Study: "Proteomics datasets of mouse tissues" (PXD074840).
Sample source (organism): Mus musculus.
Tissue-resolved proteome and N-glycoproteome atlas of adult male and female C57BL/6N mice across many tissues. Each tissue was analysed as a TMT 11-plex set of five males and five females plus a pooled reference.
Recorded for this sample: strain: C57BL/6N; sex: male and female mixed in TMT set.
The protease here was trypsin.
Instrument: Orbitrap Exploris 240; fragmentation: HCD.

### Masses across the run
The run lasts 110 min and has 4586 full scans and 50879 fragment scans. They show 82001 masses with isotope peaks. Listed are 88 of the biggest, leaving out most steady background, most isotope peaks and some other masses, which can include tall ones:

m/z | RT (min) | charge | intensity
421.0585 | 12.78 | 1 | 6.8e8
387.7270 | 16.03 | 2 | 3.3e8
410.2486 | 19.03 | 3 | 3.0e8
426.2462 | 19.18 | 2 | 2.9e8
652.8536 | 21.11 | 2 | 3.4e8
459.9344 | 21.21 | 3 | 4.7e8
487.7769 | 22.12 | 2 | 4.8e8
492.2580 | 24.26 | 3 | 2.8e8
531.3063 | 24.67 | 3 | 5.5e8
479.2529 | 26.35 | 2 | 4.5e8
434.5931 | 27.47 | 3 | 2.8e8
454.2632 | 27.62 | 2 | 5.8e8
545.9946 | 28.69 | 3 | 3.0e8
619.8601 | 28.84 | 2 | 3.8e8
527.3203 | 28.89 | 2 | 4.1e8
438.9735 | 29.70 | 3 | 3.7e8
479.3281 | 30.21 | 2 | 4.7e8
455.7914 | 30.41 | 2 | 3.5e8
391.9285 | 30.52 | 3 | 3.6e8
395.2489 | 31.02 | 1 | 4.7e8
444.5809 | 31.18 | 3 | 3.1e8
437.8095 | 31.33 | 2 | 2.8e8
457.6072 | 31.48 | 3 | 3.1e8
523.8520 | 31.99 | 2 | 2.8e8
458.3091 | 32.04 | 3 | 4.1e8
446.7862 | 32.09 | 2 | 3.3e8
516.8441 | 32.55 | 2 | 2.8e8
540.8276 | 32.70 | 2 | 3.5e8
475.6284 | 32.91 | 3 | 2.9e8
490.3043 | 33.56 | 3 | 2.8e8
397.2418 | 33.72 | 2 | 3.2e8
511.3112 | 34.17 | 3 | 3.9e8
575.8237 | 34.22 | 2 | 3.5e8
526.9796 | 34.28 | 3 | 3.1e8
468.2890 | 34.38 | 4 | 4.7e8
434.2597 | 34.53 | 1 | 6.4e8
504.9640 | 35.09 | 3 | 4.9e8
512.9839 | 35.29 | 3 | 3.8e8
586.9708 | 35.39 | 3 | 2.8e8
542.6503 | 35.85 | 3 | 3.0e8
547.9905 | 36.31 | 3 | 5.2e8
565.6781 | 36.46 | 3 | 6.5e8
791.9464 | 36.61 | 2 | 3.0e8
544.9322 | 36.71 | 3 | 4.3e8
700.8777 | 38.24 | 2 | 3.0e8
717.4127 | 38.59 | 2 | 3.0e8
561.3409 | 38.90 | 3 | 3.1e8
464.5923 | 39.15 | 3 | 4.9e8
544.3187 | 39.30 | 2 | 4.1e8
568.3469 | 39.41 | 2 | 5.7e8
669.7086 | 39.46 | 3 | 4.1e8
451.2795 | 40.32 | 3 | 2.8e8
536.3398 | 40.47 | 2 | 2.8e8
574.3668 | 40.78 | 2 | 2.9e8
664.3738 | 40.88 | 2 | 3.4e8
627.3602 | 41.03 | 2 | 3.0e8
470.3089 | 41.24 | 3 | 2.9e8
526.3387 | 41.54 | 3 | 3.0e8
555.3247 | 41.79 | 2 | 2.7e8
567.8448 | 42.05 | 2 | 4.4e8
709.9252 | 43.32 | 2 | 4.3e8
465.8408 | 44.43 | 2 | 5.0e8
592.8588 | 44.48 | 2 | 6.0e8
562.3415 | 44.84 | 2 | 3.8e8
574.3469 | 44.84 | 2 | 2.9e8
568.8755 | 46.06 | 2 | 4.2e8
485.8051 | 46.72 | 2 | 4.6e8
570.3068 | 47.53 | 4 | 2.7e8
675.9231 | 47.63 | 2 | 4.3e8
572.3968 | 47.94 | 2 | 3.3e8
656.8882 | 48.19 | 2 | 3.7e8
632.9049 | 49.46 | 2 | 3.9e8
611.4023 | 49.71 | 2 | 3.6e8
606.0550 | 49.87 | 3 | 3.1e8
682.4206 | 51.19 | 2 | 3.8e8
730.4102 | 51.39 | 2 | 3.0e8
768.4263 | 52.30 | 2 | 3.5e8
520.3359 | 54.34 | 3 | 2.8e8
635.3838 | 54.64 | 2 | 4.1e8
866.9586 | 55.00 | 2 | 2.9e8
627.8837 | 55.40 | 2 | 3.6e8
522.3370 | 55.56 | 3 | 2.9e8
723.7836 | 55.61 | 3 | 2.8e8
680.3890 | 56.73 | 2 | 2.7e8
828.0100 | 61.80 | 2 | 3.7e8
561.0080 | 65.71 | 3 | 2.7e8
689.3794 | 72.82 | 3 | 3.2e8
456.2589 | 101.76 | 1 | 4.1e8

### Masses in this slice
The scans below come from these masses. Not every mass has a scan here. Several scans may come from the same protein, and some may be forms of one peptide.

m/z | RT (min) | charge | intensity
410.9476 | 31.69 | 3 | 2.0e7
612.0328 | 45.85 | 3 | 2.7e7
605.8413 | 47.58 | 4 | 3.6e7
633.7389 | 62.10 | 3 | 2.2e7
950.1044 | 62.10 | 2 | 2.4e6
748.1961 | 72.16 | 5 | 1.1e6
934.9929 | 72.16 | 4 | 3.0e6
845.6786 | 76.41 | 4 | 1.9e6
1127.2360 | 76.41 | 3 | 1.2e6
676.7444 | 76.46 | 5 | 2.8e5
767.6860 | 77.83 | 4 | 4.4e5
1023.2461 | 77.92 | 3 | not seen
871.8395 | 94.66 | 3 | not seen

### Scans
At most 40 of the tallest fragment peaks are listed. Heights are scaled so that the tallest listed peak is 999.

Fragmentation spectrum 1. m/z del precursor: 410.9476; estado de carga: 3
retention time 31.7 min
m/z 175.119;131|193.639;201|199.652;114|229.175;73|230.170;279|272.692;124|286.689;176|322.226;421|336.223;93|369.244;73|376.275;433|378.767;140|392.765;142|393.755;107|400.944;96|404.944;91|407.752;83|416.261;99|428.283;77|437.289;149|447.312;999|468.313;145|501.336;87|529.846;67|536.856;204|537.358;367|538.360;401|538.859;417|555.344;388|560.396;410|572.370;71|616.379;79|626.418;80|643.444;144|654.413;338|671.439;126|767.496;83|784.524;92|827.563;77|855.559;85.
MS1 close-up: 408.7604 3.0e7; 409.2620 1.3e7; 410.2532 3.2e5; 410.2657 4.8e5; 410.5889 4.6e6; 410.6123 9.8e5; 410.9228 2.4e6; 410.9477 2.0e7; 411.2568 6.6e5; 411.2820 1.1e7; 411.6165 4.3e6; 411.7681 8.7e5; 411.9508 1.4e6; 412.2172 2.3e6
Annotated peaks: 376.275 [y1 +K(tmt)], 447.312 [y2 +A], 560.396 [y3 +I], 193.639 [b1 2+ +(tmt)-R], 572.370 [b3 +VS], 286.689 [b3 2+], 671.439 [b4 +V], 336.223 [b4 2+], 784.524 [b5 +I], 392.765 [b5 2+], 855.559 [b6 +A], 428.283 [b6 2+], 468.313 [b2-NH3], 555.344 [b3-NH3], 654.413 [b4-NH3], 767.496 [b5-NH3], 643.444 [a4], 827.563 [a6], 404.944 [p-H2O 3+], 230.170 [cleaved tag]
Putative peptide: (tmt)-RVSVIAK(tmt)
Confidence: very high

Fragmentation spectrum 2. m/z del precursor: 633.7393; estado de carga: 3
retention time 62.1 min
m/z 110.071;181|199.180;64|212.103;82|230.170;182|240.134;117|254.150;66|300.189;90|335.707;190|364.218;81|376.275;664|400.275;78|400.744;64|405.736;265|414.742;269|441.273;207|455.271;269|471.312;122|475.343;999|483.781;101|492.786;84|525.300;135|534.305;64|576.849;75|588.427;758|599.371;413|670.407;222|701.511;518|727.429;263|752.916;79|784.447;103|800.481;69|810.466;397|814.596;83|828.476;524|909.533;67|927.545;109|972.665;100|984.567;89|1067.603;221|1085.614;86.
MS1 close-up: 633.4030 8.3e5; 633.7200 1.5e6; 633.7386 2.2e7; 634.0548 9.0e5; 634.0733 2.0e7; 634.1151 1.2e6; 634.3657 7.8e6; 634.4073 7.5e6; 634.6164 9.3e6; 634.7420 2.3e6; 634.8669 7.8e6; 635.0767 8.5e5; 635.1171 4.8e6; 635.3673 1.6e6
Annotated peaks: 376.275 [y1 +K(tmt)], 475.343 [y2 +V], 588.427 [y3 +I], 701.511 [y4 +L], 814.596 [y5 +L], 972.665 [y7 +GT], 400.275 [b2 +(tmt)-AV], 471.312 [b3 +A], 599.371 [b4 +Q], 670.407 [b5 +A], 727.429 [b6 +G], 828.476 [b7 +T], 927.545 [b8 +V], 984.567 [b9 +G], 1085.614 [b10 +T], 810.466 [b7-H2O], 909.533 [b8-H2O], 1067.603 [b10-H2O], 800.481 [a7], 230.170 [cleaved tag]
Putative peptide: (tmt)-AVAQAGTVGTLLIVK(tmt)
Confidence: very high

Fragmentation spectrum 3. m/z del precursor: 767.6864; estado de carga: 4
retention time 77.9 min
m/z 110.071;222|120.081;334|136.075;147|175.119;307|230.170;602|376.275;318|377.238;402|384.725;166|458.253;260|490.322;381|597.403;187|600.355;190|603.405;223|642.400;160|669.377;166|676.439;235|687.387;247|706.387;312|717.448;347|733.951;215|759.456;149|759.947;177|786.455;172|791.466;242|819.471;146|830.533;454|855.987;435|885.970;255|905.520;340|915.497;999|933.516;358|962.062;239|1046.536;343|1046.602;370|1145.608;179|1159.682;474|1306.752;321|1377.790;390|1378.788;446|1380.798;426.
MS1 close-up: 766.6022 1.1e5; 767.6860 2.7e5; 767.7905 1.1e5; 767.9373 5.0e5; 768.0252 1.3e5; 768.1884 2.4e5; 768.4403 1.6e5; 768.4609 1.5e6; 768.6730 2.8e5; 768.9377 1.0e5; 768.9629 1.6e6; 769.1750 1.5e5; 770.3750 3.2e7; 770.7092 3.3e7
Annotated peaks: 376.275 [y1 +K(tmt)], 597.403 [y6 2+], 676.439 [y8 2+ +SA], 733.951 [y9 2+ +D], 791.466 [y10 2+ +D], 855.987 [y11 2+ +E], 905.520 [y12 2+ +V], 962.062 [y13 2+ +I], 600.355 [b4], 687.387 [b5 +S], 786.455 [b6 +V], 915.497 [b7 +E], 1046.536 [b8 +M], 1145.608 [b9 +V], 669.377 [b5-H2O], 120.081 [immonium F], 230.170 [cleaved tag]
Putative peptide: (tmt)-AEGISVEMVIVEDDSAFTVLK(tmt)K(tmt)
Confidence: very high
Likely also present: (tmt)-FILNLPTFSVR (2+, m/z 768.46): 175.119 [y1], 490.322 [b2], 603.405 [b3], 706.387 [y6], 717.448 [b4], 819.471 [y7], 830.533 [b5], 933.516 [y8], 1046.602 [y9], 1159.682 [y10]

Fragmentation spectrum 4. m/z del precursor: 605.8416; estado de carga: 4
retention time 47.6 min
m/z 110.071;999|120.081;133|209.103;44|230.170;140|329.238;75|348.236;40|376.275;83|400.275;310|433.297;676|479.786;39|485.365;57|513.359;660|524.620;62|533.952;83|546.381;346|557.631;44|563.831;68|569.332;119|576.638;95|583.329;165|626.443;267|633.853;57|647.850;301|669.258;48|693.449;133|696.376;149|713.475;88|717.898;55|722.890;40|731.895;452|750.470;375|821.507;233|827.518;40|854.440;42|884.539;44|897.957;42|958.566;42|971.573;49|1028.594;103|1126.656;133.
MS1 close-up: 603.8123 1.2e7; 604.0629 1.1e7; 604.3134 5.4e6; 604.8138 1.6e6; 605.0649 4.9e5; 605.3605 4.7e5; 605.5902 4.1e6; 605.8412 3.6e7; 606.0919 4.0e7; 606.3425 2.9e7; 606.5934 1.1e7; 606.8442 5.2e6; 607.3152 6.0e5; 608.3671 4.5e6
Annotated peaks: 376.275 [y1 +K(tmt)], 433.297 [y2 +G], 546.381 [y3 +I], 693.449 [y4 +F], 750.470 [y5 +G], 821.507 [y6 +A], 958.566 [y7 +H], 479.786 [y7 2+], 1126.656 [y9 +PA], 563.831 [y9 2+], 854.440 [y16 2+], 897.957 [y17 2+ +S], 329.238 [b1 +(tmt)-V], 400.275 [b2 +A], 513.359 [b3 +L], 626.443 [b4 +L], 713.475 [b5 +S], 827.518 [b7 +GG], 884.539 [b8 +G], 971.573 [b9 +S], 1028.594 [b10 +G], 583.329 [b11 2+ +H], 647.850 [b12 2+ +E], 696.376 [b13 2+ +P], 731.895 [b14 2+ +A], 533.952 [b15 3+ +H], 557.631 [b16 3+ +A], 576.638 [b17 3+ +G], 722.890 [b14-H2O 2+], 485.365 [a3], 209.103 [int. AH], 110.071 [immonium H], 120.081 [immonium F], 230.170 [cleaved tag]
Putative peptide: (tmt)-VALLSGGGSGHEPAHAGFIGK(tmt)
Confidence: very high

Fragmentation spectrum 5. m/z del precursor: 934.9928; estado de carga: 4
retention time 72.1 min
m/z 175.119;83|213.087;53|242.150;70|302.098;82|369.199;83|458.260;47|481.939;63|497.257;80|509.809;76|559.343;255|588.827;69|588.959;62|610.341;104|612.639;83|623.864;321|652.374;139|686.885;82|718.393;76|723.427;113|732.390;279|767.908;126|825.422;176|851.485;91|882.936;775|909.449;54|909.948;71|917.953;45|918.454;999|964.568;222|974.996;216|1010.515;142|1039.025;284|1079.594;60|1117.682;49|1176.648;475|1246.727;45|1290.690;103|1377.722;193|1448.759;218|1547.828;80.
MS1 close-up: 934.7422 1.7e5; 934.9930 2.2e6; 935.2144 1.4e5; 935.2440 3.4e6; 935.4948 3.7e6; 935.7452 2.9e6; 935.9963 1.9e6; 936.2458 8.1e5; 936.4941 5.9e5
Annotated peaks: 175.119 [y1 +R], 369.199 [y3 +GH], 497.257 [y4 +Q], 610.341 [y5 +L], 723.427 [y6 +L], 851.485 [y7 +Q], 964.568 [y8 +L], 1079.594 [y9 +D], 1176.648 [y10 +P], 588.827 [y10 2+], 1290.690 [y11 +N], 1377.722 [y12 +S], 1448.759 [y13 +A], 1547.828 [y14 +V], 509.809 [b5 2+], 1117.682 [b6 +V], 559.343 [b6 2+], 1246.727 [b7 +E], 623.864 [b7 2+], 652.374 [b8 2+ +G], 732.390 [b9 2+ +C(cam)], 767.908 [b10 2+ +A], 825.422 [b11 2+ +D], 882.936 [b12 2+ +D], 918.454 [b13 2+ +A], 974.996 [b14 2+ +L], 1010.515 [b15 2+ +A], 1039.025 [b16 2+ +G], 909.449 [b13-H2O 2+], 909.948 [b13-NH3 2+], 213.087 [int. PD], 242.150 [int. LQ], 302.098 [int. ADD]
Putative peptide: (tmt)-K(tmt)MVNSVEGC(cam)ADDALAGLVASNPDLQLLQGHR
Confidence: very high

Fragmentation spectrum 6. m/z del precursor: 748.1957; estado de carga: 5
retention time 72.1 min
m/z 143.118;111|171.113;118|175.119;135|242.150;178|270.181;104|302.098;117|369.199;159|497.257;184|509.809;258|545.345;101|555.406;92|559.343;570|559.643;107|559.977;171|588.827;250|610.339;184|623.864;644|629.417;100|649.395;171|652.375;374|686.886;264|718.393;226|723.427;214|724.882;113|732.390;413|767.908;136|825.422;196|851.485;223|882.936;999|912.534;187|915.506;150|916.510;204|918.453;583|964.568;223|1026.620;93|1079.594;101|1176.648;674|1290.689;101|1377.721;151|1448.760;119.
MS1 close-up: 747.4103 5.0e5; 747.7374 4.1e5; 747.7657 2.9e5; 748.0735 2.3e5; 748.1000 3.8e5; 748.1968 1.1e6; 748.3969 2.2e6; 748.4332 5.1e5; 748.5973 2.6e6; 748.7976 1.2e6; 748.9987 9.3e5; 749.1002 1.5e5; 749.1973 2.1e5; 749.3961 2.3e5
The same neutral mass as scan 5, in a different charge state and at about the same time. Recurring here: that scan's y7, y8, y9, y10, y10 2+, y11, y12 and y13.
Annotated peaks: 175.119 [y1 +R], 369.199 [y3 +GH], 497.257 [y4 +Q], 610.339 [y5 +L], 723.427 [y6 +L], 851.485 [y7 +Q], 964.568 [y8 +L], 1079.594 [y9 +D], 1176.648 [y10 +P], 588.827 [y10 2+], 1290.689 [y11 +N], 1377.721 [y12 +S], 1448.760 [y13 +A], 724.882 [y13 2+], 509.809 [b5 2+], 559.343 [b6 2+ +V], 623.864 [b7 2+ +E], 652.375 [b8 2+ +G], 732.390 [b9 2+ +C(cam)], 767.908 [b10 2+ +A], 825.422 [b11 2+ +D], 882.936 [b12 2+ +D], 918.453 [b13 2+ +A], 143.118 [int. GL-CO], 171.113 [int. GL], 242.150 [int. LQ], 270.181 [int. GLV], 302.098 [int. ADD]
Putative peptide: (tmt)-K(tmt)MVNSVEGC(cam)ADDALAGLVASNPDLQLLQGHR
Confidence: very high

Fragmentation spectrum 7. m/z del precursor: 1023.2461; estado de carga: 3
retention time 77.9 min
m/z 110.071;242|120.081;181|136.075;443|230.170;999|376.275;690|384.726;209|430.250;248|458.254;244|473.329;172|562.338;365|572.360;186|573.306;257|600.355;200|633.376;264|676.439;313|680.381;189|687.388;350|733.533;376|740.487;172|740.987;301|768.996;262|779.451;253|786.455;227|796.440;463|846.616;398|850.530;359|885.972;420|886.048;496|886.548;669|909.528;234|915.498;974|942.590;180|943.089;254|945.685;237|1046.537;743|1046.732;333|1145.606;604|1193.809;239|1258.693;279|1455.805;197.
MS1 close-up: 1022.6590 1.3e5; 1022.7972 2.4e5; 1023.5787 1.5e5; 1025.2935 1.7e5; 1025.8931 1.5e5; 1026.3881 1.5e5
Same neutral mass as scan 3, in a different charge state and at about the same time. Recurring here: that scan's b4, b5, b6, b7, b8, b9, y1 and y8 2+.
Annotated peaks: 376.275 [y1 +K(tmt)], 733.533 [y2 +K(tmt)], 846.616 [y3 +L], 945.685 [y4 +V], 1046.732 [y5 +T], 1193.809 [y6 +F], 676.439 [y8 2+ +SA], 430.250 [b2 +(tmt)-AE], 600.355 [b4 +GI], 687.388 [b5 +S], 786.455 [b6 +V], 915.498 [b7 +E], 1046.537 [b8 +M], 1145.606 [b9 +V], 1258.693 [b10 +I], 572.360 [a4], 120.081 [immonium F], 230.170 [cleaved tag]
Putative peptide: (tmt)-AEGISVEMVIVEDDSAFTVLK(tmt)K(tmt)
Confidence: very high

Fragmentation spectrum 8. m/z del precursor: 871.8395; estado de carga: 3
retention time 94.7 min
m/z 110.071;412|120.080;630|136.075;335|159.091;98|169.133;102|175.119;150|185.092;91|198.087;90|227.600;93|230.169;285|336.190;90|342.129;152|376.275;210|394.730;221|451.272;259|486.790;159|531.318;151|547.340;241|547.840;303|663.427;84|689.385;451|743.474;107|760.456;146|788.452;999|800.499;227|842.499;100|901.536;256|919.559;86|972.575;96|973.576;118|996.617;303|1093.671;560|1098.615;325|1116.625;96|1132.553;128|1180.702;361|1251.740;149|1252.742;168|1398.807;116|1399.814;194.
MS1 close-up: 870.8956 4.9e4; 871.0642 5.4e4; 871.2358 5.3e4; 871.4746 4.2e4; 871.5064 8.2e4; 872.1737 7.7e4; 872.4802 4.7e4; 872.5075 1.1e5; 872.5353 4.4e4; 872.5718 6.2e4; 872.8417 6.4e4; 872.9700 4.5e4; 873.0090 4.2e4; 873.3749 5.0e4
Annotated peaks: 175.119 [y1 +R], 743.474 [y7], 800.499 [y8 +G], 996.617 [y10 +PV], 1093.671 [y11 +P], 547.340 [y11 2+], 1180.702 [y12 +S], 1251.740 [y13 +A], 1398.807 [y14 +F], 531.318 [b3 +(tmt)-GML], 689.385 [b5 +TG], 788.452 [b6 +V], 901.536 [b7 +I], 972.575 [b8 +A], 1116.625 [b10 +GS], 1098.615 [b10-H2O], 760.456 [a6], 185.092 [int. SP], 120.080 [immonium F], 230.169 [cleaved tag], 547.840 [y11 2+ 13C], 1252.742 [y13 13C], 1399.814 [y14 13C]
Putative peptide: (tmt)-GMLTGVIAGSVFASPPVGSILAAIR
Confidence: very high

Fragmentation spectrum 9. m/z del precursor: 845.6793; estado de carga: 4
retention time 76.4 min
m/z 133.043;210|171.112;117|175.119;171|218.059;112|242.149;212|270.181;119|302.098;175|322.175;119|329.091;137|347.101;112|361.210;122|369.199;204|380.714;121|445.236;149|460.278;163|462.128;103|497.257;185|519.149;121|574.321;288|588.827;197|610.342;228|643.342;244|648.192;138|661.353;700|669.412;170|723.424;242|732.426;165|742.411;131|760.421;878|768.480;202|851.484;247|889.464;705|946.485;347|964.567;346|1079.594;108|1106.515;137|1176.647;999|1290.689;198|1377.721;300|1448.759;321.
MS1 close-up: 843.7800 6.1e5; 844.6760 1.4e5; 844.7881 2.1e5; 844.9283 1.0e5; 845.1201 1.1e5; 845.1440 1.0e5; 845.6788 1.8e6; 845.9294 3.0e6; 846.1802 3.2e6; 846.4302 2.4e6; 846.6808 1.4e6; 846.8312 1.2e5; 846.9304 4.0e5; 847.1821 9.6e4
Relative to scan 5, this peptide measures about 357.25 Da lighter. The peaks in common include that scan's y7, y8, y9, y10, y10 2+, y11, y12 and y13. Moved by the same mass: scan 5's b6 to 760.421 (b5 here), b7 to 889.464 (b6 here).
Annotated peaks: 175.119 [y1 +R], 369.199 [y3 +GH], 497.257 [y4 +Q], 610.342 [y5 +L], 723.424 [y6 +L], 851.484 [y7 +Q], 964.567 [y8 +L], 1079.594 [y9 +D], 1176.647 [y10 +P], 588.827 [y10 2+], 1290.689 [y11 +N], 1377.721 [y12 +S], 1448.759 [y13 +A], 361.210 [b1 +(tmt)-M], 460.278 [b2 +V], 574.321 [b3 +N], 661.353 [b4 +S], 760.421 [b5 +V], 889.464 [b6 +E], 946.485 [b7 +G], 1106.515 [b8 +C(cam)], 643.342 [b4-H2O], 742.411 [b5-H2O], 732.426 [a5], 171.112 [int. GL], 218.059 [int. GC(cam)], 242.149 [int. LQ], 270.181 [int. GLV], 302.098 [int. ADD], 329.091 [int. EGC(cam)-H2O], 347.101 [int. EGC(cam)], 462.128 [int. C(cam)ADD], 133.043 [immonium C(cam)]
Putative peptide: (tmt)-MVNSVEGC(cam)ADDALAGLVASNPDLQLLQGHR
Confidence: very high

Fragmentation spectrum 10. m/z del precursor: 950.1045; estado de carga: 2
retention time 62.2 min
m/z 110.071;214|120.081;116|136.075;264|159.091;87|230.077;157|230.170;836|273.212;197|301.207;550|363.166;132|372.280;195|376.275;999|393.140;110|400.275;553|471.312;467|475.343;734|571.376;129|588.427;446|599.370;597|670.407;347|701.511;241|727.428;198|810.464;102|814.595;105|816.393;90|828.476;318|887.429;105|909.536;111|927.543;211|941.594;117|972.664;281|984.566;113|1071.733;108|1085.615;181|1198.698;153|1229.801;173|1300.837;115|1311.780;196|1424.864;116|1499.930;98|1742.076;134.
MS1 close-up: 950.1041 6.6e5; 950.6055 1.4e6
Same neutral mass as scan 2, at another charge and at about the same time. The peaks in common include scan 2's b9, b10, y1, y2, y3, y4, y5 and y7.
Annotated peaks: 376.275 [y1 +K(tmt)], 475.343 [y2 +V], 588.427 [y3 +I], 701.511 [y4 +L], 814.595 [y5 +L], 972.664 [y7 +GT], 1071.733 [y8 +V], 1229.801 [y10 +GT], 1300.837 [y11 +A], 1499.930 [y13 +AQ], 301.207 [b1 +(tmt)-A], 400.275 [b2 +V], 471.312 [b3 +A], 599.370 [b4 +Q], 670.407 [b5 +A], 727.428 [b6 +G], 828.476 [b7 +T], 927.543 [b8 +V], 984.566 [b9 +G], 1085.615 [b10 +T], 1198.698 [b11 +L], 1311.780 [b12 +L], 1424.864 [b13 +I], 810.464 [b7-H2O], 909.536 [b8-H2O], 273.212 [a1], 372.280 [a2], 571.376 [a4], 941.594 [p-NH3 2+], 230.170 [cleaved tag]
Putative peptide: (tmt)-AVAQAGTVGTLLIVK(tmt)
Confidence: very high

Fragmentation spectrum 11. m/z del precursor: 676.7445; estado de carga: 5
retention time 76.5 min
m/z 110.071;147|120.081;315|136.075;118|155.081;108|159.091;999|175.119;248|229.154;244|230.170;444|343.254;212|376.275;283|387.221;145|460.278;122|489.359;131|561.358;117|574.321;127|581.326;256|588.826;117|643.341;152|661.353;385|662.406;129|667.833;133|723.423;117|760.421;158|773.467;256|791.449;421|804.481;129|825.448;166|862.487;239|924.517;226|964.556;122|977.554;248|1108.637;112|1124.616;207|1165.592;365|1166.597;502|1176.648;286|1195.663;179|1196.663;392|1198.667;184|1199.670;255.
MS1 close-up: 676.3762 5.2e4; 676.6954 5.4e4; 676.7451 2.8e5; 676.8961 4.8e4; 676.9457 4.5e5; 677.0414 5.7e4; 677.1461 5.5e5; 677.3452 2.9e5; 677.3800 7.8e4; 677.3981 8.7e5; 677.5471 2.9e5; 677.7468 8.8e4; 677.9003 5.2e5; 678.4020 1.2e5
The same neutral mass as scan 9, in a different charge state and at about the same time. Shared peaks include scan 9's b2, b3, b4, b5, y1, y6, y10 and y10 2+.
Annotated peaks: 175.119 [y1 +R], 723.423 [y6], 1176.648 [y10], 588.826 [y10 2+], 460.278 [b2 +(tmt)-MV], 574.321 [b3 +N], 661.353 [b4 +S], 760.421 [b5 +V], 643.341 [b4-H2O], 110.071 [immonium H], 230.170 [cleaved tag]
Putative peptide: (tmt)-MVNSVEGC(cam)ADDALAGLVASNPDLQLLQGHR
Confidence: high
Likely also present: (tmt)-FGFPFVLAAR (2+, m/z 677.40): 581.326 [b3], 773.467 [y7], 825.448 [b5], 924.517 [b6], 977.554 [y9], 1108.637 [b8]

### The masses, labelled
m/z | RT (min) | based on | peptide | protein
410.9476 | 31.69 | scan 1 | (tmt)-RVSVIAK(tmt) | Tkfc
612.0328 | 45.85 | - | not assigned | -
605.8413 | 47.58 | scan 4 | (tmt)-VALLSGGGSGHEPAHAGFIGK(tmt) | Tkfc
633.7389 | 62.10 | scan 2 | (tmt)-AVAQAGTVGTLLIVK(tmt) | Tkfc
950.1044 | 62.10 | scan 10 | (tmt)-AVAQAGTVGTLLIVK(tmt) | Tkfc
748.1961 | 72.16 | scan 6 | (tmt)-K(tmt)MVNSVEGC(cam)ADDALAGLVASNPDLQLLQGHR | Tkfc
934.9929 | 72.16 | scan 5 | (tmt)-K(tmt)MVNSVEGC(cam)ADDALAGLVASNPDLQLLQGHR | Tkfc
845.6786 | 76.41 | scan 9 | (tmt)-MVNSVEGC(cam)ADDALAGLVASNPDLQLLQGHR | Tkfc
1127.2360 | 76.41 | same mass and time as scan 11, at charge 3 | (tmt)-MVNSVEGC(cam)ADDALAGLVASNPDLQLLQGHR | Tkfc
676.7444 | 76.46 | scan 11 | (tmt)-MVNSVEGC(cam)ADDALAGLVASNPDLQLLQGHR | Tkfc
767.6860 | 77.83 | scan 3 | (tmt)-AEGISVEMVIVEDDSAFTVLK(tmt)K(tmt) | Tkfc
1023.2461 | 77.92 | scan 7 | (tmt)-AEGISVEMVIVEDDSAFTVLK(tmt)K(tmt) | Tkfc
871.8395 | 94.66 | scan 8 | (tmt)-GMLTGVIAGSVFASPPVGSILAAIR | Tkfc

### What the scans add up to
- Scans 1, 2, 3, 4, 5, 6, 7, 8, 9, 10 and 11: 7 peptides of Triokinase/FMN cyclase (Tkfc, Q8VC30). These scans cover residues 5-35, 49-109, 127-148 and 180-186 of its 578 residues.